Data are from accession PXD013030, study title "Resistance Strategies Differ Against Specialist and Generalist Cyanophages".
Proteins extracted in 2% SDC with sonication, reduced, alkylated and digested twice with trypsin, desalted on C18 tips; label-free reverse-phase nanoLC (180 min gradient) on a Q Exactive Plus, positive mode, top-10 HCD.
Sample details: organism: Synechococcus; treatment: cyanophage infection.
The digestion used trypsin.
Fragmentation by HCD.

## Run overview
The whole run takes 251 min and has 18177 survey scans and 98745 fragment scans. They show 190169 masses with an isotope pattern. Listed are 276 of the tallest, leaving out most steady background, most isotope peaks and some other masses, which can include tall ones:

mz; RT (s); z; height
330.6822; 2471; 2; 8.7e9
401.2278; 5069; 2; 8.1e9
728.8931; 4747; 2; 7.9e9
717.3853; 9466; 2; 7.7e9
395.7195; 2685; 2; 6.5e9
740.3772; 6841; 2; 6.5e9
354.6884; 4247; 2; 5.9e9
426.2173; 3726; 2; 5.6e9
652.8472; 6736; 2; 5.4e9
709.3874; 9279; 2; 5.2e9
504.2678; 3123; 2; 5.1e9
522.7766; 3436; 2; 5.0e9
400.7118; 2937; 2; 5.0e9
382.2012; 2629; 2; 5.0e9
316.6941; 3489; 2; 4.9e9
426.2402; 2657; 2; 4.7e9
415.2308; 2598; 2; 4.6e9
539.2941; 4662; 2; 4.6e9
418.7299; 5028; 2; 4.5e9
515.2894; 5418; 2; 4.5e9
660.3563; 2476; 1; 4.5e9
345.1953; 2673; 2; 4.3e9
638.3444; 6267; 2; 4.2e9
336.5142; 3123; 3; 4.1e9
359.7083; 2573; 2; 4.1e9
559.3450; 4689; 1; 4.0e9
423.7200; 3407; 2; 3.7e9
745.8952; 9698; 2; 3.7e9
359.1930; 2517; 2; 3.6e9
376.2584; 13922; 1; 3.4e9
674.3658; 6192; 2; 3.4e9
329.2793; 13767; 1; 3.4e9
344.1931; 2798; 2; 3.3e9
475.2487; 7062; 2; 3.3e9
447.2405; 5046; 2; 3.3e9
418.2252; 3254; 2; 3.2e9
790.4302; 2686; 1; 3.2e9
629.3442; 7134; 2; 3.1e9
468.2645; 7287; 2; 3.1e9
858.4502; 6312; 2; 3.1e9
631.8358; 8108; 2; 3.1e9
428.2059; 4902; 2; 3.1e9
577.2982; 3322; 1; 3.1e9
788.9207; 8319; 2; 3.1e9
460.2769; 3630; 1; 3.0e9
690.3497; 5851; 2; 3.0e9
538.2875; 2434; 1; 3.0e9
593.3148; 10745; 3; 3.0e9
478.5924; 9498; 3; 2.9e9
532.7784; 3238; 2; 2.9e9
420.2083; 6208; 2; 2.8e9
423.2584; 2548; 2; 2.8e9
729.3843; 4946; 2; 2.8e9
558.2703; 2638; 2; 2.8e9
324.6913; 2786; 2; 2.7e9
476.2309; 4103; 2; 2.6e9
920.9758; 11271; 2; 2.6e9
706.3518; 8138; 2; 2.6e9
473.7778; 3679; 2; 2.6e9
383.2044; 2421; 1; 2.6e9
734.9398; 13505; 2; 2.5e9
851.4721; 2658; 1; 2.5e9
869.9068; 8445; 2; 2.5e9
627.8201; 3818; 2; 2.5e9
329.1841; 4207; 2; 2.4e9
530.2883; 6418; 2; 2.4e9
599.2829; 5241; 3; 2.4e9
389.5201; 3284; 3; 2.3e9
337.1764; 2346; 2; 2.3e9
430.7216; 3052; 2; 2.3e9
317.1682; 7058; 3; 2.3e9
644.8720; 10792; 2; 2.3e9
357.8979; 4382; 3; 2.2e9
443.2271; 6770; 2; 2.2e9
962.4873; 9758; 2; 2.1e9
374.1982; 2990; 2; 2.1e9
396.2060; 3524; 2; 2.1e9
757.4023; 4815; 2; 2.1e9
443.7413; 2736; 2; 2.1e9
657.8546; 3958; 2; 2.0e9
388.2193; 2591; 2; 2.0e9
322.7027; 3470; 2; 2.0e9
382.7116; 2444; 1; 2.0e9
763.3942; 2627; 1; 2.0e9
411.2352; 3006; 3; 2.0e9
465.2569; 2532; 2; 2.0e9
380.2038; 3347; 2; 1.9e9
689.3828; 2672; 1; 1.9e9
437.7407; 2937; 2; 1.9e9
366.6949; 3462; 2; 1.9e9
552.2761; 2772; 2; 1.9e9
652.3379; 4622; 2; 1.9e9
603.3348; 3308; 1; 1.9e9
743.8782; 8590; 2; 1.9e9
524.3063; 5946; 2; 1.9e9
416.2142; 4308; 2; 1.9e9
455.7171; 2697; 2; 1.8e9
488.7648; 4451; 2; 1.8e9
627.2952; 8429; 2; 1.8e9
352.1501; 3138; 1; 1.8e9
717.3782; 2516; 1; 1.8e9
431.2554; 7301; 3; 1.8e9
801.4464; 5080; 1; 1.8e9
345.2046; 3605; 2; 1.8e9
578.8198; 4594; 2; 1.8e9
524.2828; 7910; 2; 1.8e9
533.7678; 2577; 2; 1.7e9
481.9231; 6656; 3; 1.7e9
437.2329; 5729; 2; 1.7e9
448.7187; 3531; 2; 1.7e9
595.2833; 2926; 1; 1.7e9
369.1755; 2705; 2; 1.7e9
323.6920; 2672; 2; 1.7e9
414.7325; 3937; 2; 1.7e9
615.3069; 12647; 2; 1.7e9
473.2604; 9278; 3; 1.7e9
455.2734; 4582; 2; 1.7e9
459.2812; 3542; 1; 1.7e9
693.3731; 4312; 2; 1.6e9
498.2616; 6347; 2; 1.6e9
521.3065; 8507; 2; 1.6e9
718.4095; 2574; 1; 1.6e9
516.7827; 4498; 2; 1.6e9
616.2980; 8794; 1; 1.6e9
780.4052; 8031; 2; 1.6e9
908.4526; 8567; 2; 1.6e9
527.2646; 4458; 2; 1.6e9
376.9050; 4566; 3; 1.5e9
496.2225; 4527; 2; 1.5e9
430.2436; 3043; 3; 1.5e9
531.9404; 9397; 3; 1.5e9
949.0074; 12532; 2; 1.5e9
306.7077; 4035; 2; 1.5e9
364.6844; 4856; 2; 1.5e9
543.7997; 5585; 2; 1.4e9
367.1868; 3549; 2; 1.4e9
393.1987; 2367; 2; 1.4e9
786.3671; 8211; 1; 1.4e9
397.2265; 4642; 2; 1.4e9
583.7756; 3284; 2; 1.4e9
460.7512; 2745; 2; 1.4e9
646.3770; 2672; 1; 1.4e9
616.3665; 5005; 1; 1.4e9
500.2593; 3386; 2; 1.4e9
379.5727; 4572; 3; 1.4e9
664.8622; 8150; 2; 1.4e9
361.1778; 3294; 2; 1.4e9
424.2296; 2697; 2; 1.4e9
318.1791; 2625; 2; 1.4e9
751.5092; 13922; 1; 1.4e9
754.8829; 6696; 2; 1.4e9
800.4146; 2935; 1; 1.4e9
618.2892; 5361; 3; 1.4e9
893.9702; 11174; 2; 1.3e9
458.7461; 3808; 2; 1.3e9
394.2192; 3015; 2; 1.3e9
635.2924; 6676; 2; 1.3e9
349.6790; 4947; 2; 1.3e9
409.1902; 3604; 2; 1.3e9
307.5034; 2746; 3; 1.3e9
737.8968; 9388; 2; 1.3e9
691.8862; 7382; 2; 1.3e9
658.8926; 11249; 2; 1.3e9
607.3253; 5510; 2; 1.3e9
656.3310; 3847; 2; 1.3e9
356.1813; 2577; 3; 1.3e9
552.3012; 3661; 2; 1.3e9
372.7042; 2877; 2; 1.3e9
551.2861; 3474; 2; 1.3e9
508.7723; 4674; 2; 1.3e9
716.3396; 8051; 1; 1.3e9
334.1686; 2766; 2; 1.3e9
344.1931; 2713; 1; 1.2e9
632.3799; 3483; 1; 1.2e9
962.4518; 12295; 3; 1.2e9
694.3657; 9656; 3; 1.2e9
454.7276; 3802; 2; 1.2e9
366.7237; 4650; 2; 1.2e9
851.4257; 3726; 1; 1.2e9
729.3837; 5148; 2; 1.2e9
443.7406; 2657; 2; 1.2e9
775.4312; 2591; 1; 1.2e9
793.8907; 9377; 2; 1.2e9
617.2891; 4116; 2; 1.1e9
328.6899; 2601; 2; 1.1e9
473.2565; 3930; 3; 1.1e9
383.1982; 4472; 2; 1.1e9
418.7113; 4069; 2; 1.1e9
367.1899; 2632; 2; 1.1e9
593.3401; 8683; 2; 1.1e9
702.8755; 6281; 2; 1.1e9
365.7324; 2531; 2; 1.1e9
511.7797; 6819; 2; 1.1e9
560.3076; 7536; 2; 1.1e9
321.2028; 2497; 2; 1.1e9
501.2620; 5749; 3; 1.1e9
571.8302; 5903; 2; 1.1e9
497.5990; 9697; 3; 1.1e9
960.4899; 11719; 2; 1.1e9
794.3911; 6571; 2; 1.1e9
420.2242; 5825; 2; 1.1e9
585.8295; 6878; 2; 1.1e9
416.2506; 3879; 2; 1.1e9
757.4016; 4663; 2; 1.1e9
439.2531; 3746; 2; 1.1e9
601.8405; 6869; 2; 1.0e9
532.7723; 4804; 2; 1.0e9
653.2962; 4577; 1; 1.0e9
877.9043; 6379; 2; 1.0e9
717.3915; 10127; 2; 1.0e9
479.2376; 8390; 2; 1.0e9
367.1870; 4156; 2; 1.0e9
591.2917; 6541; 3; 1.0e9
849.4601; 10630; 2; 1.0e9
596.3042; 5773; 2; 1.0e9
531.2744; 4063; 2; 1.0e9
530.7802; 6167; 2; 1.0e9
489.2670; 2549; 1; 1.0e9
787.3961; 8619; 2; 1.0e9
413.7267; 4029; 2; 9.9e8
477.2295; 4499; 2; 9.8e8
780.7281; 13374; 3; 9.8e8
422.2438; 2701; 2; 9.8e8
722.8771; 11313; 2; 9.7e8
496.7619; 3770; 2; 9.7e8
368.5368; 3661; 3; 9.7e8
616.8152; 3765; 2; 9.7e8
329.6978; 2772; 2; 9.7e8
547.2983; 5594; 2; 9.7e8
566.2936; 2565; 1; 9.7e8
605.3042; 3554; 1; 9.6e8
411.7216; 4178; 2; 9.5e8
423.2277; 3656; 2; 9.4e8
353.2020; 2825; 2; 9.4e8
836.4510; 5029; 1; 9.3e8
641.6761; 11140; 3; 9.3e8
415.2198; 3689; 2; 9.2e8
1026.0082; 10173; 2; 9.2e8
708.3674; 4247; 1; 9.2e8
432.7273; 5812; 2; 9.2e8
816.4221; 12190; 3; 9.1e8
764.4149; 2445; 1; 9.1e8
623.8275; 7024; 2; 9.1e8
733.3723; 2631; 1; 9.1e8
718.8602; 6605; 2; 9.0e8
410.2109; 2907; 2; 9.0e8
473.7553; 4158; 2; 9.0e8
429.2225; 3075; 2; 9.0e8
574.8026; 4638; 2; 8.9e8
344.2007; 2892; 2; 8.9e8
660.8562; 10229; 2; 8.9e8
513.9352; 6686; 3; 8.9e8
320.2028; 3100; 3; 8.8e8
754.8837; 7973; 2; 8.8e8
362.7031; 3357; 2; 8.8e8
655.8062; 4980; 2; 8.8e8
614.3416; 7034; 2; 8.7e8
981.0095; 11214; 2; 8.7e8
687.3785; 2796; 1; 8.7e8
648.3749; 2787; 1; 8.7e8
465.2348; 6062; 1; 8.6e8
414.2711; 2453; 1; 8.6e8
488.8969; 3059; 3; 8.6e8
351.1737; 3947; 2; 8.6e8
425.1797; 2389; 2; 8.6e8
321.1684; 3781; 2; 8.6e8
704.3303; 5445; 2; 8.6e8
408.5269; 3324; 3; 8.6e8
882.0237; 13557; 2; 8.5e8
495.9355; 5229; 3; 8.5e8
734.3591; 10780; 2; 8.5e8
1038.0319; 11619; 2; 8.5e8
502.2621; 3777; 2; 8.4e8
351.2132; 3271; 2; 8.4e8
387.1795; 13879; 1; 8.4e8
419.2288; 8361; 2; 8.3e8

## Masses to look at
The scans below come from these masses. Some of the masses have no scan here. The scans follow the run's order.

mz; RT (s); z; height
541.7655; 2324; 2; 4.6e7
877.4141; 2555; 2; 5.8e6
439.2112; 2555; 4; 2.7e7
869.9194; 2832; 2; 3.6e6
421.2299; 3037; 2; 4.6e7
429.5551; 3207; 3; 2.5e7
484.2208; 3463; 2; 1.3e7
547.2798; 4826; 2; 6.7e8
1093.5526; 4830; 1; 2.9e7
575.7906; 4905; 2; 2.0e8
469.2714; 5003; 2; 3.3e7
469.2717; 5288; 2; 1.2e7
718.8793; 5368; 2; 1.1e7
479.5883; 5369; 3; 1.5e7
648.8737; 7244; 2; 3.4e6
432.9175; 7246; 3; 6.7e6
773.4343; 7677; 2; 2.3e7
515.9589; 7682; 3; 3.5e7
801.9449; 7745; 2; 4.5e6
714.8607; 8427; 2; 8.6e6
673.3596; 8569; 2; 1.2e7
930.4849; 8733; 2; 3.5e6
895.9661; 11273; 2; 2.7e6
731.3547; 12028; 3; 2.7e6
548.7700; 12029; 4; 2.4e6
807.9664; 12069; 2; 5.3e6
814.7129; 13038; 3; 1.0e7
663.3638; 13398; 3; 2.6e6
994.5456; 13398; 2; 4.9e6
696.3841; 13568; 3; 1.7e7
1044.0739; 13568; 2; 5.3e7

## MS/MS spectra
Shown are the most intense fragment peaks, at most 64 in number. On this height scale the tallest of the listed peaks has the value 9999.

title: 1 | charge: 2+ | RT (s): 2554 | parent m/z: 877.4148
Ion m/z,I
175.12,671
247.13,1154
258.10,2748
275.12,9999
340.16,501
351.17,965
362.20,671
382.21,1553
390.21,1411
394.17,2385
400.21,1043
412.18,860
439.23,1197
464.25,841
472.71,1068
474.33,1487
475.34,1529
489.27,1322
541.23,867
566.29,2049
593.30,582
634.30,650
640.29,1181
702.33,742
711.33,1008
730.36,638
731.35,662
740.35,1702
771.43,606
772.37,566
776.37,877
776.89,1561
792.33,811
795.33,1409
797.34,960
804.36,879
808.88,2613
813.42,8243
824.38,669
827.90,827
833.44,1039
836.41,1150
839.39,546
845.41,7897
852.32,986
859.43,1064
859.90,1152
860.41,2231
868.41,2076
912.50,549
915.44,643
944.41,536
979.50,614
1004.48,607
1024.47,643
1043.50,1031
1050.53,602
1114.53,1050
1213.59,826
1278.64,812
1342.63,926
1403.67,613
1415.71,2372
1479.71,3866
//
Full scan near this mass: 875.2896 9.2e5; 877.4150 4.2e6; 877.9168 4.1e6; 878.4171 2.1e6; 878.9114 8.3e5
Labelled peaks: 351.17 [y3 +GM[+15.9949]K] | 464.25 [y4 +L] | 593.30 [y5 +E] | 730.36 [y6 +H] | 915.44 [y8 +GQ] | 1043.50 [y10 +GA] | 1114.53 [y11 +A] | 1213.59 [y12 +V] | 1342.63 [y13 +E] | 1479.71 [y14 +H] | 740.35 [y14(2+)] | 808.88 [y15(2+) +H] | 275.12 [b2 +HH] | 412.18 [b3 +H] | 541.23 [b4 +E] | 640.29 [b5 +V] | 711.33 [b6 +A] | 839.39 [b8 +GA] | 1024.47 [b10 +GQ] | 1403.67 [b13 +HEL] | 702.33 [b13(2+)] | 804.36 [b15(2+) +GM[+15.9949]] | 979.50 [y10-CH4SO] | 1050.53 [y11-CH4SO] | 1278.64 [y13-CH4SO] | 1415.71 [y14-CH4SO] | 731.35 [y14-H2O(2+)] | 776.89 [y15-CH4SO(2+)] | 394.17 [b3-H2O] | 247.13 [a2] | 868.41 [precursor-H2O(2+)]
Best hit: HHHEVAGAGQHELGM[+15.9949]K
ID confidence: near certain

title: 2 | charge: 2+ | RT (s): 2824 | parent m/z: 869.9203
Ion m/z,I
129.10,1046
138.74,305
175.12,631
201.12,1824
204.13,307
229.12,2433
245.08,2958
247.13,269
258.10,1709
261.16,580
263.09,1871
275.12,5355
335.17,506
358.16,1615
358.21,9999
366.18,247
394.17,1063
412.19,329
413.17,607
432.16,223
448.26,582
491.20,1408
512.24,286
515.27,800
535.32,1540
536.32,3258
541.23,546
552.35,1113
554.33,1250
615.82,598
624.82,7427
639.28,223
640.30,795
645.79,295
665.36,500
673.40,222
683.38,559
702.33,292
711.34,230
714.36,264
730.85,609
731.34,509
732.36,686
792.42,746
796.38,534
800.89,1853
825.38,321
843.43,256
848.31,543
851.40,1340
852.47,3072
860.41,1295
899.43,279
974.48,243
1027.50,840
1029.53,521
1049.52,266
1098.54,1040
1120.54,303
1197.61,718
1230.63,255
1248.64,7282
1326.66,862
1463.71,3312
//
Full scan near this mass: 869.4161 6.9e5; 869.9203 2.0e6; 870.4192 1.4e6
Labelled peaks: 335.17 [y3 +GMK] | 448.26 [y4 +L] | 714.36 [y6 +HE] | 899.43 [y8 +GQ] | 1027.50 [y10 +GA] | 1098.54 [y11 +A] | 1197.61 [y12 +V] | 1326.66 [y13 +E] | 1463.71 [y14 +H] | 732.36 [y14(2+)] | 800.89 [y15(2+) +H] | 275.12 [b2 +HH] | 412.19 [b3 +H] | 541.23 [b4 +E] | 640.30 [b5 +V] | 711.34 [b6 +A] | 645.79 [b12(2+)] | 702.33 [b13(2+) +L] | 730.85 [b14(2+) +G] | 796.38 [b15(2+) +M] | 129.10 [y1-H2O] | 825.38 [y7-NH3] | 394.17 [b3-H2O] | 247.13 [a2] | 860.41 [precursor-H2O(2+)] | 366.18 [HEV internal]
Best hit: HHHEVAGAGQHELGMK isolated at M+1
ID confidence: near certain

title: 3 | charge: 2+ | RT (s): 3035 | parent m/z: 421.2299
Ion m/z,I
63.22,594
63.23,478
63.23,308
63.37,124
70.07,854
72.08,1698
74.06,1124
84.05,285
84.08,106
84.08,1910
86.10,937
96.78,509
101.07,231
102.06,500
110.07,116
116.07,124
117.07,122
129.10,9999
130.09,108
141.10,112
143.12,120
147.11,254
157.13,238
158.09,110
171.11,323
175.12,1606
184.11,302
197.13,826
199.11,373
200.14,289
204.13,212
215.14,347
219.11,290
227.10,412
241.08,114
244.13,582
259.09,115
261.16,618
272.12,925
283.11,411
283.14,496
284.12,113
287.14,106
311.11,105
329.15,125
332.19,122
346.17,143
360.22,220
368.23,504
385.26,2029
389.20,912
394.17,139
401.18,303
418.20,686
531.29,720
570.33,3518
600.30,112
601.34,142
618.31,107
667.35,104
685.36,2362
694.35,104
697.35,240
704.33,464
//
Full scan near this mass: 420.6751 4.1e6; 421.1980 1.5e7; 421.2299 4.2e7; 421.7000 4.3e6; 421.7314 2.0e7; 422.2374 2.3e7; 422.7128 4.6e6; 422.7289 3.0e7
Labelled peaks: 175.12 [y1 +R] | 385.26 [y3 +PL] | 570.33 [y5 +GQ] | 685.36 [y6 +D] | 272.12 [b2 +[+57.0215]-VD] | 329.15 [b3 +G] | 158.09 [y1-NH3] | 368.23 [y3-NH3] | 129.10 [a1] | 244.13 [a2] | 283.14 [GQP internal] | 70.07 [imm. P] | 72.08 [imm. V] | 84.05 [imm. Q-NH3] | 86.10 [imm. L/I] | 101.07 [imm. Q]
Best hit: [+57.0215]-VDGQPLR
ID confidence: very likely

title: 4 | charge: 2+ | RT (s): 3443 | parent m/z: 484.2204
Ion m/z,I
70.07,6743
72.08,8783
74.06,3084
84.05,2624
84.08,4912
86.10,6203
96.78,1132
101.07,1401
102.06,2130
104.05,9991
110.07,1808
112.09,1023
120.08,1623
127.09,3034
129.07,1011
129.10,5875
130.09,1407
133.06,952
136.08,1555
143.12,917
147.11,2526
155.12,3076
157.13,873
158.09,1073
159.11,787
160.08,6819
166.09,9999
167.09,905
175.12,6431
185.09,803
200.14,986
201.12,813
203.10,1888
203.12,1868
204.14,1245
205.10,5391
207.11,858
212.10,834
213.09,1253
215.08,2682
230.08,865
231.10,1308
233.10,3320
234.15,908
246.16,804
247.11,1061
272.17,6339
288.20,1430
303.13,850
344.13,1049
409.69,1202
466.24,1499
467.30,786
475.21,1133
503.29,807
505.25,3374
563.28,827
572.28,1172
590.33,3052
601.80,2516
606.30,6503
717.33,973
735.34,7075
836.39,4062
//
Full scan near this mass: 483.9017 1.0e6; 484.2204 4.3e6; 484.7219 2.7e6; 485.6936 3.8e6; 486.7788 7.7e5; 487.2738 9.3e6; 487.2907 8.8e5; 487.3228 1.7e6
Labelled peaks: 175.12 [y1 +R] | 288.20 [y2 +L] | 505.25 [y4 +GC[+57.0215]] | 606.30 [y5 +T] | 735.34 [y6 +E] | 836.39 [y7 +T] | 233.10 [b2 +MT] | 158.09 [y1-NH3] | 717.33 [y6-H2O] | 409.69 [y7-H2O(2+)] | 215.08 [b2-H2O] | 344.13 [b3-H2O] | 205.10 [a2] | 475.21 [precursor-H2O(2+)] | 74.06 [imm. T] | 84.05 [imm. E-H2O] | 86.10 [imm. L/I] | 102.06 [imm. E] | 104.05 [imm. M] | 112.09 [imm. R-NH3]
Best hit: MTETGC[+57.0215]LR
ID confidence: near certain

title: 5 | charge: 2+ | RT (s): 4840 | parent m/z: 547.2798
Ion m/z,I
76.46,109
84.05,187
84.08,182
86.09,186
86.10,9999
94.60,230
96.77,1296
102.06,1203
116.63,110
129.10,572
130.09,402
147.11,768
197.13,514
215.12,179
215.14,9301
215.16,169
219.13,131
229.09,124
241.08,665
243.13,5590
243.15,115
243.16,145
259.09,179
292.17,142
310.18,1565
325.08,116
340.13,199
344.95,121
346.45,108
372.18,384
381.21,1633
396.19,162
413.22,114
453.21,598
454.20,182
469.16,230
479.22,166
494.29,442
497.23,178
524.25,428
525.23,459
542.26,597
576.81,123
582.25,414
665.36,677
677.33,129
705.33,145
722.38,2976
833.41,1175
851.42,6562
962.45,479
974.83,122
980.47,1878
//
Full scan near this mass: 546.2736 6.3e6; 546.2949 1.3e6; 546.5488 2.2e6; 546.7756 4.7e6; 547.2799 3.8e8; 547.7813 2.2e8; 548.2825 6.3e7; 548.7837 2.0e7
Labelled peaks: 147.11 [y1 +K] | 310.18 [y2 +Y] | 381.21 [y3 +A] | 494.29 [y4 +L] | 665.36 [y6 +GN] | 722.38 [y7 +G] | 851.42 [y8 +E] | 980.47 [y9 +E] | 243.13 [b2 +LE] | 372.18 [b3 +E] | 129.10 [y1-H2O] | 130.09 [y1-NH3] | 292.17 [y2-H2O] | 833.41 [y8-H2O] | 962.45 [y9-H2O] | 582.25 [b6-H2O] | 215.14 [a2] | 229.09 [GGN internal] | 241.08 [EE-H2O internal] | 259.09 [EE internal] | 84.05 [imm. E-H2O] | 84.08 [imm. K-NH3] | 86.10 [imm. L/I] | 102.06 [imm. E]
Best hit: LEEGGNLAYK
ID confidence: near certain

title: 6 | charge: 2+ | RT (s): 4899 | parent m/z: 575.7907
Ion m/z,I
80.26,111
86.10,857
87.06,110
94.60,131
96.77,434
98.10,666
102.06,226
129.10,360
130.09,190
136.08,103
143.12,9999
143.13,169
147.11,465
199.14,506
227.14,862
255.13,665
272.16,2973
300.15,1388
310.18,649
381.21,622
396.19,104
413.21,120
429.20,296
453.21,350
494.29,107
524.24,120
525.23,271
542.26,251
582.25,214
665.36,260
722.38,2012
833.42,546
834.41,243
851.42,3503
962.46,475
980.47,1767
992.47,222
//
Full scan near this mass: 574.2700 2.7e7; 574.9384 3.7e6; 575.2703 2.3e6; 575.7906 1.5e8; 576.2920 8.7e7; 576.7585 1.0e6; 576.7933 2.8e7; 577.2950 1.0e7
Against scan 5, this peptide measures about 57.02 Da heavier. Recurring here: that scan's y1, y2, y3, y4, y6, y7, y8 and y9. Moved by the same mass: scan 5's b2 to 300.15, b3 to 429.20.
Labelled peaks: 147.11 [y1 +K] | 310.18 [y2 +Y] | 381.21 [y3 +A] | 494.29 [y4 +L] | 665.36 [y6 +GN] | 722.38 [y7 +G] | 851.42 [y8 +E] | 980.47 [y9 +E] | 300.15 [b2 +[+57.0215]-LE] | 429.20 [b3 +E] | 129.10 [y1-H2O] | 130.09 [y1-NH3] | 833.42 [y8-H2O] | 962.46 [y9-H2O] | 525.23 [b5-H2O] | 143.12 [a1] | 272.16 [a2] | 86.10 [imm. L/I] | 87.06 [imm. N] | 102.06 [imm. E] | 136.08 [imm. Y]
Best hit: [+57.0215]-LEEGGNLAYK
ID confidence: toss-up

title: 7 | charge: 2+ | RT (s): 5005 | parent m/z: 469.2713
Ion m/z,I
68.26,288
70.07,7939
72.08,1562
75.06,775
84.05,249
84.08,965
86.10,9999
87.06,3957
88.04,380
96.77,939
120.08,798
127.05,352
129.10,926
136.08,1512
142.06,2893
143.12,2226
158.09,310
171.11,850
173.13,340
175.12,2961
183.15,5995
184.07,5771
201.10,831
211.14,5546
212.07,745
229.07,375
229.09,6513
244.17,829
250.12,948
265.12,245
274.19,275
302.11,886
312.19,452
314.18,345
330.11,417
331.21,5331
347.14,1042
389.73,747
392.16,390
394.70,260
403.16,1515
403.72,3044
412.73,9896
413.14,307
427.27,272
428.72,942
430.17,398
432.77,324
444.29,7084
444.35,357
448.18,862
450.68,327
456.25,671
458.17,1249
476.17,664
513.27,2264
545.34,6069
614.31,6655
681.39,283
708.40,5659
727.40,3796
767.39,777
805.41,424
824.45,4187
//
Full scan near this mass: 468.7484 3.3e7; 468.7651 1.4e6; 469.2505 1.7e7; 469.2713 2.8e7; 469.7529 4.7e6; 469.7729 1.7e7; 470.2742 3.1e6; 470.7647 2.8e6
Labelled peaks: 244.17 [y2 +PK] | 456.25 [y4 +PS[+27.9949]] | 513.27 [y5 +G] | 614.31 [y6 +T] | 727.40 [y7 +L] | 824.45 [y8 +P] | 412.73 [y8(2+)] | 211.14 [b2 +IP] | 129.10 [y1-H2O] | 403.72 [y8-H2O(2+)] | 183.15 [a2] | 312.19 [PLT internal] | 70.07 [imm. P] | 84.08 [imm. K-NH3] | 86.10 [imm. L/I]
Best hit: IPLTGPS[+27.9949]PK
ID confidence: very likely

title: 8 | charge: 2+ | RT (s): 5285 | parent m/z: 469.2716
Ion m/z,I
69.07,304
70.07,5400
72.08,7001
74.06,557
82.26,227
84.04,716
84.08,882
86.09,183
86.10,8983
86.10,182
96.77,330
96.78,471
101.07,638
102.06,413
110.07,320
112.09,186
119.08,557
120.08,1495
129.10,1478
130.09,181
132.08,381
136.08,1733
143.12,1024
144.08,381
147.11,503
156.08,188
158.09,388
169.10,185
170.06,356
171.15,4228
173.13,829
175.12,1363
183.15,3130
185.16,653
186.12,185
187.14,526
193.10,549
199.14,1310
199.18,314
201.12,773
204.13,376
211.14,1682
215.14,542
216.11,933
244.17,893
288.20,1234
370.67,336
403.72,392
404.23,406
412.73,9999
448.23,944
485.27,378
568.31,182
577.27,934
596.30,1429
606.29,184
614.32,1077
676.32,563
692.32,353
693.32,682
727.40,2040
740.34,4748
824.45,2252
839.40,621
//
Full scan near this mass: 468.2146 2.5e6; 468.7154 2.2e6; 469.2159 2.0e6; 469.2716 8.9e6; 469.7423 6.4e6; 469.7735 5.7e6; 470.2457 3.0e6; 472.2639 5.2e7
The same precursor as scan 7, but 5 min later. A modification may sit on another residue here, which would move the fragments between the two sites. Recurring here: scan 7's b2, y2, y6, y7, y8 and y8(2+).
Labelled peaks: 147.11 [y1 +K] | 244.17 [y2 +P] | 485.27 [y5 +GPS] | 614.32 [y6 +T[+27.9949]] | 727.40 [y7 +L] | 824.45 [y8 +P] | 412.73 [y8(2+)] | 211.14 [b2 +IP] | 129.10 [y1-H2O] | 130.09 [y1-NH3] | 596.30 [y6-H2O] | 403.72 [y8-H2O(2+)] | 183.15 [a2] | 70.07 [imm. P] | 84.08 [imm. K-NH3] | 86.10 [imm. L/I] | 404.23 [y8-H2O(2+) iso1]
Best hit: IPLT[+27.9949]GPSPK
ID confidence: likely
Other contenders: IPLTGPS[+27.9949]PK, long shot

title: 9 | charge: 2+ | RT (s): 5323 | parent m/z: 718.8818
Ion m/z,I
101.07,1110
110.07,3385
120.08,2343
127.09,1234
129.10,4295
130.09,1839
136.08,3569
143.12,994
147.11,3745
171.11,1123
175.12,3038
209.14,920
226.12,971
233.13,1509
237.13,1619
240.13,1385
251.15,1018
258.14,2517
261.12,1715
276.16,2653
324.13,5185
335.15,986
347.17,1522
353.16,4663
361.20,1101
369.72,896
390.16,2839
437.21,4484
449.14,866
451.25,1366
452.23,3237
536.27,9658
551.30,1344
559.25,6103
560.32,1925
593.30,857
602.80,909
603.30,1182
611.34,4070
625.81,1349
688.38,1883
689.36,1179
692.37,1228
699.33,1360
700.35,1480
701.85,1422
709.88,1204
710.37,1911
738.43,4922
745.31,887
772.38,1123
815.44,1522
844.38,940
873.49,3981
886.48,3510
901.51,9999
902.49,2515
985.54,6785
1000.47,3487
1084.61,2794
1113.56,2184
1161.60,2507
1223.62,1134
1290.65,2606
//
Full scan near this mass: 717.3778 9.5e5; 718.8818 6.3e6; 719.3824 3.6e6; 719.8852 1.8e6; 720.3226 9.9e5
Labelled peaks: 175.12 [y1 +R] | 815.44 [y8] | 886.48 [y9 +A] | 985.54 [y10 +V] | 1084.61 [y11 +V] | 611.34 [y12(2+) +H] | 353.16 [b3 +SQH] | 452.23 [b4 +V] | 551.30 [b5 +V] | 335.15 [b3-H2O] | 709.88 [precursor-H2O(2+)] | 710.37 [precursor-NH3(2+)] | 101.07 [imm. Q] | 110.07 [imm. H]
Best hit: SQHVVANAAALAER
ID confidence: very likely

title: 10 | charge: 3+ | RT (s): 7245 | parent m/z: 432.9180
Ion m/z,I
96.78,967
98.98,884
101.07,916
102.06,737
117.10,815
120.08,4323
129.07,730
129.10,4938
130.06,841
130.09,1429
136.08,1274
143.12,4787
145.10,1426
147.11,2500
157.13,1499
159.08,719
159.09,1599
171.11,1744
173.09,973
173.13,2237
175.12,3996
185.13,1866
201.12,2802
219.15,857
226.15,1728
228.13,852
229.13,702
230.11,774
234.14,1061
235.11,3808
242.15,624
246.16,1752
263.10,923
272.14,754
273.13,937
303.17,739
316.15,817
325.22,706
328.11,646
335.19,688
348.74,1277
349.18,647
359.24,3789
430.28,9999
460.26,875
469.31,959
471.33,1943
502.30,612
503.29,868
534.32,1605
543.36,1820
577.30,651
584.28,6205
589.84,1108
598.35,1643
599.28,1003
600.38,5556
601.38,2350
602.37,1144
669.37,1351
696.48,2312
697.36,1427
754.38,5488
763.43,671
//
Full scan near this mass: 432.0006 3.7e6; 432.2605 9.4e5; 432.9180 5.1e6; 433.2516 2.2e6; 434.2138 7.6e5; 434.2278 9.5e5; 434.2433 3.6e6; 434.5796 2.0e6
Labelled peaks: 175.12 [y1 +R] | 246.16 [y2 +A] | 359.24 [y3 +L] | 430.28 [y4 +A] | 543.36 [y5 +L] | 600.38 [y6 +G] | 272.14 [b2 +DR] | 584.28 [b6] | 697.36 [b7 +L] | 349.18 [b7(2+)] | 754.38 [b8 +G] | 229.13 [y2-NH3] | 669.37 [a7] | 228.13 [GLG internal] | 242.15 [GLA internal]
Best hit: DRPGTGLGLALAR
ID confidence: near certain

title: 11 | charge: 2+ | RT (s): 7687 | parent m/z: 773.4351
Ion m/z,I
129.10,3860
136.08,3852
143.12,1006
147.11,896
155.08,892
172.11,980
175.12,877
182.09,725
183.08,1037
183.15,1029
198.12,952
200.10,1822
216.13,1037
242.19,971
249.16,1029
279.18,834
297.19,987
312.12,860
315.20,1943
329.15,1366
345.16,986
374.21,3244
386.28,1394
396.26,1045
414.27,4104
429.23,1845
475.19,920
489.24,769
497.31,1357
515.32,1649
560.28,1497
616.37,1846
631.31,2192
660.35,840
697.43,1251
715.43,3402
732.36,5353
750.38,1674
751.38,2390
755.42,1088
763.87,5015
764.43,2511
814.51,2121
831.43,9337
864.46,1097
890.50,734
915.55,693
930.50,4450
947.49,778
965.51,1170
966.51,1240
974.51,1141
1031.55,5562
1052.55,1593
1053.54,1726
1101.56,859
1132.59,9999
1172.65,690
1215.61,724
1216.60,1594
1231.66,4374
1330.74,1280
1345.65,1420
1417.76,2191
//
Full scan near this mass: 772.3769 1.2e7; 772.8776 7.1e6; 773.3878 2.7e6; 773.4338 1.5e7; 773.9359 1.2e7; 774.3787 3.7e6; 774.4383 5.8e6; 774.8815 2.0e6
Labelled peaks: 175.12 [y1 +R] | 374.21 [y4 +AAG] | 489.24 [y5 +D] | 560.28 [y6 +A] | 631.31 [y7 +A] | 732.36 [y8 +T] | 831.43 [y9 +V] | 930.50 [y10 +V] | 1031.55 [y11 +T] | 1132.59 [y12 +T] | 1231.66 [y13 +V] | 1330.74 [y14 +V] | 1417.76 [y15 +S] | 216.13 [b2 +KS] | 315.20 [b3 +V] | 414.27 [b4 +V] | 515.32 [b5 +T] | 616.37 [b6 +T] | 715.43 [b7 +V] | 814.51 [b8 +V] | 915.55 [b9 +T] | 1172.65 [b12 +AAD] | 198.12 [b2-H2O] | 297.19 [b3-H2O] | 396.26 [b4-H2O] | 497.31 [b5-H2O] | 697.43 [b7-H2O] | 386.28 [a4] | 764.43 [precursor-H2O(2+)] | 200.10 [AAG internal] | 329.15 [AADA internal]
Best hit: KSVVTTVVTAADAAGR
ID confidence: near certain

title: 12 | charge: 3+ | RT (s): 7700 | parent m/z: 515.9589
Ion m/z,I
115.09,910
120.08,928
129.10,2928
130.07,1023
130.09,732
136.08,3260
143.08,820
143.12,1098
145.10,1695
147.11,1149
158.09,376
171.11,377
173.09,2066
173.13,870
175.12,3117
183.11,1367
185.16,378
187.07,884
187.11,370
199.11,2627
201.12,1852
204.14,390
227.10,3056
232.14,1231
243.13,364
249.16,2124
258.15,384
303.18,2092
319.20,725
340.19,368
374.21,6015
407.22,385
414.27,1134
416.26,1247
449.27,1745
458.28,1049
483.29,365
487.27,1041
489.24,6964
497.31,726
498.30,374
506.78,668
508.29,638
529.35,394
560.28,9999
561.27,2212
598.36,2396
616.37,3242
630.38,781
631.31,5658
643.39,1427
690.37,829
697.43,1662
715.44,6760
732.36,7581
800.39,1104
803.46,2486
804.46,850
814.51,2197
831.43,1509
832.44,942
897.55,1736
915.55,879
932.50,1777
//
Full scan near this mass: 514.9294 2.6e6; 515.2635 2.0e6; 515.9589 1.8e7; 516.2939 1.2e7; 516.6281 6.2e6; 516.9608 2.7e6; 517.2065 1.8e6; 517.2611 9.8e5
Same neutral mass as scan 11, in a different charge state and at about the same time. Recurring here: that scan's b9, y1, y4, y5, y6, y7, y8 and y9.
Labelled peaks: 175.12 [y1 +R] | 232.14 [y2 +G] | 303.18 [y3 +A] | 374.21 [y4 +A] | 489.24 [y5 +D] | 560.28 [y6 +A] | 631.31 [y7 +A] | 732.36 [y8 +T] | 831.43 [y9 +V] | 414.27 [b4] | 616.37 [b6 +TT] | 715.44 [b7 +V] | 814.51 [b8 +V] | 915.55 [b9 +T] | 458.28 [b9(2+)] | 158.09 [y1-NH3] | 407.22 [y9-H2O(2+)] | 199.11 [b2-NH3] | 497.31 [b5-H2O] | 249.16 [b5-H2O(2+)] | 598.36 [b6-H2O] | 697.43 [b7-H2O] | 897.55 [b9-H2O] | 449.27 [b9-H2O(2+)] | 115.09 [AA-CO internal] | 143.08 [AA internal] | 145.10 [TA-CO internal] | 173.09 [TA internal] | 173.13 [VT-CO internal] | 183.11 [VT-H2O internal] | 187.07 [AD internal] | 187.11 [SV internal] | 201.12 [VT internal]
Best hit: KSVVTTVVTAADAAGR
ID confidence: near certain

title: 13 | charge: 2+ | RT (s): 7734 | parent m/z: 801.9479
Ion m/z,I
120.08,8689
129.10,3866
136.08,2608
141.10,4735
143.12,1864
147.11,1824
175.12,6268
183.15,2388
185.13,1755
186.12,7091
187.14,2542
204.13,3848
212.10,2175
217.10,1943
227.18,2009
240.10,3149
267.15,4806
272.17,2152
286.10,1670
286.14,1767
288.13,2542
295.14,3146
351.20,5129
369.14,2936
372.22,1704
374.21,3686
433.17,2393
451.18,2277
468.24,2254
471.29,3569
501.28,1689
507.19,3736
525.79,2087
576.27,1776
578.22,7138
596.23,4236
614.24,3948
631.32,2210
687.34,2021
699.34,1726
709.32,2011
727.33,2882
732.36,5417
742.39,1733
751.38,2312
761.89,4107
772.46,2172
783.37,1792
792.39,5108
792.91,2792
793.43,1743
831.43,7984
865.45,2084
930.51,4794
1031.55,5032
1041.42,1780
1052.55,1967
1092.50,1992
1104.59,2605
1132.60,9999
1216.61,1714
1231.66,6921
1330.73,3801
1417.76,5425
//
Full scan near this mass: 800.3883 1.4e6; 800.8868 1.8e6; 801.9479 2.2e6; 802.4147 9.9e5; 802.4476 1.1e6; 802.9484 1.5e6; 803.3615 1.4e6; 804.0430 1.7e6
Against scan 11, this peptide measures about 57.03 Da heavier. Recurring here: scan 11's y8, y9, y10, y11, y12, y13, y14 and y15. Moved by the same mass: that scan's b3 to 372.22, b4 to 471.29, b7 to 772.46.
Labelled peaks: 175.12 [y1 +R] | 374.21 [y4 +AAG] | 631.32 [y7 +AAD] | 732.36 [y8 +T] | 831.43 [y9 +V] | 930.51 [y10 +V] | 1031.55 [y11 +T] | 1132.60 [y12 +T] | 1231.66 [y13 +V] | 1330.73 [y14 +V] | 1417.76 [y15 +S] | 372.22 [b3 +K[+57.0215]SV] | 471.29 [b4 +V] | 772.46 [b7 +TTV] | 793.43 [precursor-NH3(2+)]
Best hit: K[+57.0215]SVVTTVVTAADAAGR
ID confidence: toss-up
Other contenders: [+57.0215]-KSVVTTVVTAADAAGR, long shot

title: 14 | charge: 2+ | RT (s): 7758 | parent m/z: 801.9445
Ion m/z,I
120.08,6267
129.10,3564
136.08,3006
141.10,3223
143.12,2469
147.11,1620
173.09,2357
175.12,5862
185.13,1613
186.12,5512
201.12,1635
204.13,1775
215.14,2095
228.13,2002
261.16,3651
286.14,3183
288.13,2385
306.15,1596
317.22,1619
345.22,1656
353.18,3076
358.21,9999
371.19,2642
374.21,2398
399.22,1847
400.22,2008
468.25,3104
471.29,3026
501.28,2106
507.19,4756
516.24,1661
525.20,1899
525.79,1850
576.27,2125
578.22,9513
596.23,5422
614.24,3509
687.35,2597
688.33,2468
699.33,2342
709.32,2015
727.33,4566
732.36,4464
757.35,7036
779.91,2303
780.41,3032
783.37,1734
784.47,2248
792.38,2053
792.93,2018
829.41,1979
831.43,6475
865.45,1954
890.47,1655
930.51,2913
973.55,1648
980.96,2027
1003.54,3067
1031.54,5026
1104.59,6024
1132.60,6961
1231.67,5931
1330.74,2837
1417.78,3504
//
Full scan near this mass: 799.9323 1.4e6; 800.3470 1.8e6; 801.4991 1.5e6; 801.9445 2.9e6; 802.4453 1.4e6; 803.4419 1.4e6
Against scan 11, the neutral mass is about 57.02 Da heavier. The peaks in common include that scan's y8, y9, y10, y11, y12, y13, y14 and y15. Shifted by that mass: scan 11's b4 to 471.29.
Labelled peaks: 175.12 [y1 +R] | 374.21 [y4 +AAG] | 732.36 [y8] | 831.43 [y9 +V] | 930.51 [y10 +V] | 1031.54 [y11 +T] | 1132.60 [y12 +T] | 1231.67 [y13 +V] | 1330.74 [y14 +V] | 1417.78 [y15 +S] | 471.29 [b4] | 792.93 [precursor-H2O(2+)]
Best hit: K[+57.0215]SVVTTVVTAADAAGR
ID confidence: likely
Other contenders: [+57.0215]-KSVVTTVVTAADAAGR, long shot

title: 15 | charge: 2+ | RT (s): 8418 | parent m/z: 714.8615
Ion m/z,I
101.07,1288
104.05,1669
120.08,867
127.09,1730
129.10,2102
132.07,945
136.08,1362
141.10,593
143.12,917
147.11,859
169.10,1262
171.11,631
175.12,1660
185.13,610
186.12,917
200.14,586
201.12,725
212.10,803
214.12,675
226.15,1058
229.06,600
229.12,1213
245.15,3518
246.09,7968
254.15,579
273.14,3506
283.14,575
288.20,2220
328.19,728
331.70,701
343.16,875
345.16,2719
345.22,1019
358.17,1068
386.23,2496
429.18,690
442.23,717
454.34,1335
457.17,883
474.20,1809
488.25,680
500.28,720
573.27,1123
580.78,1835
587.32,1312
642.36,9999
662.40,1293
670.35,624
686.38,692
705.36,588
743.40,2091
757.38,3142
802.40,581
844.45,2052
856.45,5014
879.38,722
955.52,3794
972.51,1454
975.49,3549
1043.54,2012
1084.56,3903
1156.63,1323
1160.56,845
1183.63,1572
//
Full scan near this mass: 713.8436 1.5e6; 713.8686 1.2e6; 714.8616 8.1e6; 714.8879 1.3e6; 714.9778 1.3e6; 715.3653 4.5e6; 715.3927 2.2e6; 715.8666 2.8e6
Labelled peaks: 175.12 [y1 +R] | 288.20 [y2 +I] | 345.22 [y3 +G] | 642.36 [y6 +PAE] | 757.38 [y7 +D] | 856.45 [y8 +V] | 955.52 [y9 +V] | 1084.56 [y10 +E] | 1183.63 [y11 +V] | 246.09 [b2 +MN] | 345.16 [b3 +V] | 474.20 [b4 +E] | 573.27 [b5 +V] | 229.06 [b2-NH3] | 457.17 [b4-NH3] | 141.10 [PA-CO internal] | 143.12 [GI-CO internal] | 169.10 [PA internal] | 171.11 [GI internal] | 186.12 [NV-CO internal] | 201.12 [VE-CO internal] | 214.12 [NV internal] | 229.12 [VE internal] | 328.19 [VEV internal] | 343.16 [NVE internal] | 442.23 [NVEV internal] | 104.05 [imm. M]
Best hit: MNVEVVDPAEGIR
ID confidence: near certain

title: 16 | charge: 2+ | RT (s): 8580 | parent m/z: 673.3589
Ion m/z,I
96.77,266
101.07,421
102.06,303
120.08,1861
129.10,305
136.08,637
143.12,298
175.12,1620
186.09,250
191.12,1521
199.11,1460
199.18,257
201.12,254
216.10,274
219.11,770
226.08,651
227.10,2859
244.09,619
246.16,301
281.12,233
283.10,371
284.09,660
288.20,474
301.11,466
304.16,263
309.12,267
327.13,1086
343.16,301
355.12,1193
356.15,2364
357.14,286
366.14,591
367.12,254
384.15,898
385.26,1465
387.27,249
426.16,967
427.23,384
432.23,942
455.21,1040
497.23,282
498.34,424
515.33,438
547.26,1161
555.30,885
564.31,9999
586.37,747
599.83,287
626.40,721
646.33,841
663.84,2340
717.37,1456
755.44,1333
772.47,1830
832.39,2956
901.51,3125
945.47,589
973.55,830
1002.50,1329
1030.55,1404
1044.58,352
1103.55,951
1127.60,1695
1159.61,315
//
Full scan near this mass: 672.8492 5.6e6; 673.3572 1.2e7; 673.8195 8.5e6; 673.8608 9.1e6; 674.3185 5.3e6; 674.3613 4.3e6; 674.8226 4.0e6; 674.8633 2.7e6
Labelled peaks: 175.12 [y1 +R] | 288.20 [y2 +L] | 387.27 [y3 +V] | 515.33 [y4 +Q] | 586.37 [y5 +A] | 772.47 [y7 +VS] | 901.51 [y8 +E] | 1030.55 [y9 +E] | 1127.60 [y10 +P] | 564.31 [y10(2+)] | 599.83 [y11(2+) +A] | 219.11 [b2 +FA] | 755.44 [y7-NH3] | 555.30 [y10-H2O(2+)] | 191.12 [a2] | 199.11 [PE-CO internal] | 227.10 [PE internal] | 356.15 [PEE internal] | 455.21 [PEEV internal] | 101.07 [imm. Q] | 102.06 [imm. E] | 120.08 [imm. F]
Best hit: FAPEEVSAQVLR
ID confidence: near certain

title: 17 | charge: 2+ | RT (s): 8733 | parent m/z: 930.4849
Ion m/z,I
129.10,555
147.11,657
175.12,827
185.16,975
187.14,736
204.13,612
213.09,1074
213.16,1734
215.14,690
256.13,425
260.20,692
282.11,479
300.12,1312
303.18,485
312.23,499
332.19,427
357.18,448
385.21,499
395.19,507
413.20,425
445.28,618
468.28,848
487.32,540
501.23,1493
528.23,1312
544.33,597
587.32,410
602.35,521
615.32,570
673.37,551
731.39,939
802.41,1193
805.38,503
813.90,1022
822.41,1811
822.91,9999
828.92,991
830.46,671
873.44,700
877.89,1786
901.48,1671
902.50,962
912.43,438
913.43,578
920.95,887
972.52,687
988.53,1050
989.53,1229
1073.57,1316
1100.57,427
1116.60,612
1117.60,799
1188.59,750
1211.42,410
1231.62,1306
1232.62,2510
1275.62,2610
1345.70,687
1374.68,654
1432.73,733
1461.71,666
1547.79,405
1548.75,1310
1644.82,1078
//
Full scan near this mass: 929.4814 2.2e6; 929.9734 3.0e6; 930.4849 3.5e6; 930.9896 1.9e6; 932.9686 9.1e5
Labelled peaks: 175.12 [y1 +R] | 303.18 [y2 +Q] | 673.37 [y5 +EQL] | 802.41 [y6 +E] | 901.48 [y7 +V] | 972.52 [y8 +A] | 1073.57 [y9 +T] | 1188.59 [y10 +D] | 1275.62 [y11 +S] | 1374.68 [y12 +V] | 1461.71 [y13 +S] | 1548.75 [y14 +S] | 213.16 [b2 +IV] | 312.23 [b3 +V] | 468.28 [b5-H2O] | 185.16 [a2]
Best hit: IVVSSVSDTAVEEQLQR
ID confidence: very likely
Further peaks fit a co-eluting peptide: LTPDSIDQSAVEDQVIK (2+, m/z 929.48): 147.11 [y1] | 215.14 [b2] | 260.20 [y2] | 487.32 [y4] | 602.35 [y5] | 731.39 [y6] | 830.46 [y7] | 988.53 [y9] | 1116.60 [y10] | 1231.62 [y11]

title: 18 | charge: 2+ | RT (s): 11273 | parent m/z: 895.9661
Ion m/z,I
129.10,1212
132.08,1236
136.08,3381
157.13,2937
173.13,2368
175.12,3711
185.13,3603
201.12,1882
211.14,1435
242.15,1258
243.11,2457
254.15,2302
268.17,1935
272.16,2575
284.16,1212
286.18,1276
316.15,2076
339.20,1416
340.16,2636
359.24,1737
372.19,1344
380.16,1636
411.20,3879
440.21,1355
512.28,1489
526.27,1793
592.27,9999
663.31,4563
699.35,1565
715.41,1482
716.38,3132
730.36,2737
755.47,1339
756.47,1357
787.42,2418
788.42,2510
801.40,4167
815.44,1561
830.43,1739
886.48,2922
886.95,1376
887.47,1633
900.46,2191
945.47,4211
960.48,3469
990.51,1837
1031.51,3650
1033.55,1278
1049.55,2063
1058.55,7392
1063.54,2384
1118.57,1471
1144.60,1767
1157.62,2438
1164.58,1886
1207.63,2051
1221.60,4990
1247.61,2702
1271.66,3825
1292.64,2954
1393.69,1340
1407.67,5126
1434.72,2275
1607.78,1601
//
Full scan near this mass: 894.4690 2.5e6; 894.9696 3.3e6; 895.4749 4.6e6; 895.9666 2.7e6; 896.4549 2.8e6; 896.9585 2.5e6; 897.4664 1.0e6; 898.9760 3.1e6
Labelled peaks: 175.12 [y1 +R] | 359.24 [y3 +AL] | 715.41 [y7] | 830.43 [y8 +D] | 945.47 [y9 +D] | 1058.55 [y10 +L] | 1157.62 [y11 +V] | 1271.66 [y12 +N] | 1434.72 [y13 +Y] | 185.13 [b2 +IA] | 286.18 [b3 +T] | 268.17 [b3-H2O] | 339.20 [b4-H2O] | 157.13 [a2] | 136.08 [imm. Y]
Best hit: IATAYNVLDDAEGVALR
ID confidence: near certain

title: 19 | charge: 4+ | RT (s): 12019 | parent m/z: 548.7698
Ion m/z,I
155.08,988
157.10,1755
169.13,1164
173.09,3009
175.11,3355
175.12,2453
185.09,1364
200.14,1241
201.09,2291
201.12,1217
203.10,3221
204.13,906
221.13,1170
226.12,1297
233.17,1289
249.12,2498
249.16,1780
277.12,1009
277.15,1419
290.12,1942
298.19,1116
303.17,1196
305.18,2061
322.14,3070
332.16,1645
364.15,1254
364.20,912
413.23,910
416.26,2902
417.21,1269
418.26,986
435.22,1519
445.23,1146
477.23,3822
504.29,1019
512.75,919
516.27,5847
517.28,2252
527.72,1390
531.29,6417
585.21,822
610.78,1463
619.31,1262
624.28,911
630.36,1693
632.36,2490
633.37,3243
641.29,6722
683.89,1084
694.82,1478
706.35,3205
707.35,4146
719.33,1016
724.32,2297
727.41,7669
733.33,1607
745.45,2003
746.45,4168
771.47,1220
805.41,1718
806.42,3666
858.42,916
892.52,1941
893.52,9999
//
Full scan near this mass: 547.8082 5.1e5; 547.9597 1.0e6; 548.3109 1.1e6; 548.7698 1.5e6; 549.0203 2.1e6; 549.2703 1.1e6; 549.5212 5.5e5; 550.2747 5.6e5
Labelled peaks: 175.12 [y1 +R] | 303.17 [y2 +Q] | 416.26 [y3 +L] | 531.29 [y4 +D] | 630.36 [y5 +V] | 727.41 [y6 +P] | 364.20 [y6(2+)] | 694.82 [y12(2+)] | 858.42 [y15(2+) +VDL] | 201.09 [b2 +AE] | 364.15 [b3 +Y] | 477.23 [b4 +L] | 173.09 [a2]
Best hit: AEYLVDLPDINPSPVDLQR with a calcium ion in place of two protons (+37.947 Da) (unlocalised)
ID confidence: very likely

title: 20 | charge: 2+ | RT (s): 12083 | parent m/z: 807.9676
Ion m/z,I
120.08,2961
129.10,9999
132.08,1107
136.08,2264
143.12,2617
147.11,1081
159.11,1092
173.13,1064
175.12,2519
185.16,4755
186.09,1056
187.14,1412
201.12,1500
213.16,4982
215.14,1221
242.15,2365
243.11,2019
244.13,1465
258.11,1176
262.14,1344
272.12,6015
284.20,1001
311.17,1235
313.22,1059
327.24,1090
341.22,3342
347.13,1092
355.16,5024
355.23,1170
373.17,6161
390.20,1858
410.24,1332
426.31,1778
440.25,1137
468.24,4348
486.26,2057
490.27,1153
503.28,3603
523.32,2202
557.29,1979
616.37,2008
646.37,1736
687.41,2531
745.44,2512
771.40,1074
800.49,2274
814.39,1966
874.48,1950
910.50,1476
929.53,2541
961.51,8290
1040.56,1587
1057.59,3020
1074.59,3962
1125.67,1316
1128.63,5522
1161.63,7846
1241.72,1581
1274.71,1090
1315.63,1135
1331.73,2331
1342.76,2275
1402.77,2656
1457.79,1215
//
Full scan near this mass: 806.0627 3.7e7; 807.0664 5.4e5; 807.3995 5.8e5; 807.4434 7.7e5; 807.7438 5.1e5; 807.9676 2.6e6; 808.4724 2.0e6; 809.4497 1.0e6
Labelled peaks: 490.27 [y4] | 646.37 [y5 +R] | 745.44 [y6 +V] | 874.48 [y7 +E] | 961.51 [y8 +S] | 1074.59 [y9 +I] | 1161.63 [y10 +S] | 1274.71 [y11 +L] | 1331.73 [y12 +G] | 1402.77 [y13 +A] | 213.16 [b2 +VL] | 284.20 [b3 +A] | 341.22 [b4 +G] | 1125.67 [b11] | 523.32 [b6-H2O] | 185.16 [a2] | 313.22 [a4] | 242.15 [LAG internal] | 120.08 [imm. F]
Best hit: VLAGLSISEVRPINF
ID confidence: near certain

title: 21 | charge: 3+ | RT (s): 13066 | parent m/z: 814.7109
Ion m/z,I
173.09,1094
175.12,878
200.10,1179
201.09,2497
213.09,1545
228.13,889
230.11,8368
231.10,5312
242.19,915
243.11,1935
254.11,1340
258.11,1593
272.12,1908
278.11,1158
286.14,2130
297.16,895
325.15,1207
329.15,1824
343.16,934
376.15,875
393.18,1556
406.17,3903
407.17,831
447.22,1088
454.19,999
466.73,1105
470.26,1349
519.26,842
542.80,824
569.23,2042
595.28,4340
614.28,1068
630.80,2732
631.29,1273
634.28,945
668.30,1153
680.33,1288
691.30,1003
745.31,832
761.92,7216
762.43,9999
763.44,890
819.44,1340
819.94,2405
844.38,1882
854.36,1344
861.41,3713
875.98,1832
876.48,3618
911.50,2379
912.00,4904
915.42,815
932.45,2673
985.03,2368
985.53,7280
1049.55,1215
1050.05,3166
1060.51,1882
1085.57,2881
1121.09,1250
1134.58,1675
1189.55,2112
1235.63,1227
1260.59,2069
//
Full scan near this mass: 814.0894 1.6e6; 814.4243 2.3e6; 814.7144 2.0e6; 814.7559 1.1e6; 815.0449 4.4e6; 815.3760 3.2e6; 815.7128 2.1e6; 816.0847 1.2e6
Labelled peaks: 230.11 [y2 +PN] | 393.18 [y3 +Y] | 519.26 [b5] | 634.28 [b6 +D] | 861.41 [b8 +QV] | 932.45 [b9 +A] | 1060.51 [b10 +Q] | 1189.55 [b11 +E] | 1260.59 [b12 +A] | 213.09 [y2-NH3] | 376.15 [y3-NH3] | 745.31 [b7-NH3] | 844.38 [b8-NH3] | 915.42 [b9-NH3] | 243.11 [AGN internal] | 286.14 [AVD internal] | 329.15 [AQE internal] | 343.16 [DQV internal] | 406.17 [YNQ internal] | 569.23 [YNQY internal]
Best hit: LAGNYDQVAQEAVDAVYNQYPN
ID confidence: very likely

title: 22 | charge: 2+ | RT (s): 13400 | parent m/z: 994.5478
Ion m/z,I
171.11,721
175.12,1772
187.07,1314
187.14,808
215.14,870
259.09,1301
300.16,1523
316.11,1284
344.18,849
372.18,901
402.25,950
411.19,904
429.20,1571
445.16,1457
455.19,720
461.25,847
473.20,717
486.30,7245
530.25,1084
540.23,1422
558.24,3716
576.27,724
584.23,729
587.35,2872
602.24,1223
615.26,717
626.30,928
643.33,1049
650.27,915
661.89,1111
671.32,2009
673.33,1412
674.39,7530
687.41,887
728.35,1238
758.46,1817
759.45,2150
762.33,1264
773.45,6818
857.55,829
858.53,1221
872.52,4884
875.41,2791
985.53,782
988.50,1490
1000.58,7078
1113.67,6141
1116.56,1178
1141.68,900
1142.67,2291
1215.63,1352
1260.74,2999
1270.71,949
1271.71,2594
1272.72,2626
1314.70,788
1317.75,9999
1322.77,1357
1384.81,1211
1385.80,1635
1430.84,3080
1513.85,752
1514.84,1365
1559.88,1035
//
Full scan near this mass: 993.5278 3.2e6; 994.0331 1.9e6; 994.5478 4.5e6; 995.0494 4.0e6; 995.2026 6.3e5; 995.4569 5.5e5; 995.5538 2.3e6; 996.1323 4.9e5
Labelled peaks: 175.12 [y1 +R] | 486.30 [y4 +PLT] | 587.35 [y5 +T] | 674.39 [y6 +S] | 773.45 [y7 +V] | 872.52 [y8 +V] | 1000.58 [y9 +Q] | 1113.67 [y10 +L] | 1260.74 [y11 +F] | 1317.75 [y12 +G] | 1430.84 [y13 +L] | 1559.88 [y14 +E] | 171.11 [b2 +IG] | 300.16 [b3 +E] | 429.20 [b4 +E] | 558.24 [b5 +E] | 671.32 [b6 +L] | 728.35 [b7 +G] | 875.41 [b8 +F] | 988.50 [b9 +L] | 1116.56 [b10 +Q] | 1215.63 [b11 +V] | 1314.70 [b12 +V] | 411.19 [b4-H2O] | 540.23 [b5-H2O] | 530.25 [a5] | 643.33 [a6] | 985.53 [precursor-H2O(2+)] | 187.07 [GE internal] | 187.14 [LT-CO internal] | 215.14 [LT internal] | 259.09 [EE internal] | 316.11 [GEE internal] | 372.18 [EEL internal] | 445.16 [GEEE internal]
Best hit: IGEEELGFLQVVSTPLTR
ID confidence: very likely

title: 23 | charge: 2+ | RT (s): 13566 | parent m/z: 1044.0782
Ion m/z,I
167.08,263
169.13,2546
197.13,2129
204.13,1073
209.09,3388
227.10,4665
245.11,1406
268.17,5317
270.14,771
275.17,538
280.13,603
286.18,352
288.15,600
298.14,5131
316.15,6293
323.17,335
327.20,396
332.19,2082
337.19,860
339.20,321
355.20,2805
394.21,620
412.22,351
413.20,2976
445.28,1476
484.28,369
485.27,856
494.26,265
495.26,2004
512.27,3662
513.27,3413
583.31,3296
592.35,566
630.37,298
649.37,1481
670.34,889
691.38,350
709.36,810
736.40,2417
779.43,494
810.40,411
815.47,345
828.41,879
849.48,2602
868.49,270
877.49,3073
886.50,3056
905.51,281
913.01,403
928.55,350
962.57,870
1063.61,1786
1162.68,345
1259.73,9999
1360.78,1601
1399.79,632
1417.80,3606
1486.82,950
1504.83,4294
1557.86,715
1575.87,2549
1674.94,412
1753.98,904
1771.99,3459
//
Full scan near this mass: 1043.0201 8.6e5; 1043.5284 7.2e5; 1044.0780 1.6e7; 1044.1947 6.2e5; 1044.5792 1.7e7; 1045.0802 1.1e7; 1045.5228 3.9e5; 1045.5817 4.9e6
Labelled peaks: 204.13 [y2 +GK] | 275.17 [y3 +A] | 332.19 [y4 +G] | 445.28 [y5 +L] | 592.35 [y6 +F] | 649.37 [y7 +G] | 736.40 [y8 +S] | 849.48 [y9 +L] | 962.57 [y10 +I] | 1063.61 [y11 +T] | 1162.68 [y12 +V] | 1259.73 [y13 +P] | 630.37 [y13(2+)] | 1360.78 [y14 +T] | 1417.80 [y15 +G] | 1504.83 [y16 +S] | 1575.87 [y17 +A] | 1674.94 [y18 +V] | 1771.99 [y19 +P] | 886.50 [y19(2+)] | 245.11 [b2 +[+42.0106]-TT] | 316.15 [b3 +A] | 413.20 [b4 +P] | 512.27 [b5 +V] | 583.31 [b6 +A] | 670.34 [b7 +S] | 828.41 [b9 +GT] | 1399.79 [y15-H2O] | 1486.82 [y16-H2O] | 1557.86 [y17-H2O] | 779.43 [y17-H2O(2+)] | 1753.98 [y19-H2O] | 877.49 [y19-H2O(2+)] | 913.01 [y20-H2O(2+)] | 227.10 [b2-H2O] | 298.14 [b3-H2O] | 494.26 [b5-H2O] | 810.40 [b9-H2O] | 288.15 [a3] | 484.28 [a5] | 169.13 [PV-CO internal] | 197.13 [PV internal] | 268.17 [APV internal] | 270.14 [TAP internal] | 339.20 [APVA internal] | 355.20 [PVAS internal] | 412.22 [PVASG internal] | 513.27 [PVASGT internal]
Best hit: [+42.0106]-TTAPVASGTPVTILSGFLGAGK
ID confidence: near certain

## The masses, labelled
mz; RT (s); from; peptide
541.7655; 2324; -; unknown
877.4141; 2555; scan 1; HHHEVAGAGQHELGM[+15.9949]K
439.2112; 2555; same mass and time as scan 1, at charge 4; HHHEVAGAGQHELGM[+15.9949]K
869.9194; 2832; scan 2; HHHEVAGAGQHELGMK isolated at M+1
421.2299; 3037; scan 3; [+57.0215]-VDGQPLR
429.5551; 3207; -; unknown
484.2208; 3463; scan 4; MTETGC[+57.0215]LR
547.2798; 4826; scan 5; LEEGGNLAYK
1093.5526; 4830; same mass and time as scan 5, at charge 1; LEEGGNLAYK
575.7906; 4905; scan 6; [+57.0215]-LEEGGNLAYK (uncertain)
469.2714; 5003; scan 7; IPLTGPS[+27.9949]PK
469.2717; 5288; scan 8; IPLT[+27.9949]GPSPK (site uncertain)
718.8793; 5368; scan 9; SQHVVANAAALAER
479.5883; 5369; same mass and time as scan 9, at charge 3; SQHVVANAAALAER
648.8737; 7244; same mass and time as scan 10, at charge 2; DRPGTGLGLALAR
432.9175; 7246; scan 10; DRPGTGLGLALAR
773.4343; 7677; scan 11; KSVVTTVVTAADAAGR
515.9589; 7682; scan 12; KSVVTTVVTAADAAGR
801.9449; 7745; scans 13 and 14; K[+57.0215]SVVTTVVTAADAAGR (site uncertain)
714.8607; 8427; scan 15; MNVEVVDPAEGIR
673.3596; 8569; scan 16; FAPEEVSAQVLR
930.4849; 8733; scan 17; IVVSSVSDTAVEEQLQR
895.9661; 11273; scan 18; IATAYNVLDDAEGVALR
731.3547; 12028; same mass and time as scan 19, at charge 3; AEYLVDLPDINPSPVDLQR and a calcium ion in place of two protons (+37.947 Da), position not fixed by the fragments
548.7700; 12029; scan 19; AEYLVDLPDINPSPVDLQR with a calcium ion in place of two protons (+37.947 Da) (unlocalised)
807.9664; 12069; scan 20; VLAGLSISEVRPINF
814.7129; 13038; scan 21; LAGNYDQVAQEAVDAVYNQYPN
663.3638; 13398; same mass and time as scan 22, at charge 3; IGEEELGFLQVVSTPLTR
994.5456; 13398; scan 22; IGEEELGFLQVVSTPLTR
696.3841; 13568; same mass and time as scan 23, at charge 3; [+42.0106]-TTAPVASGTPVTILSGFLGAGK
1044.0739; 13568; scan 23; [+42.0106]-TTAPVASGTPVTILSGFLGAGK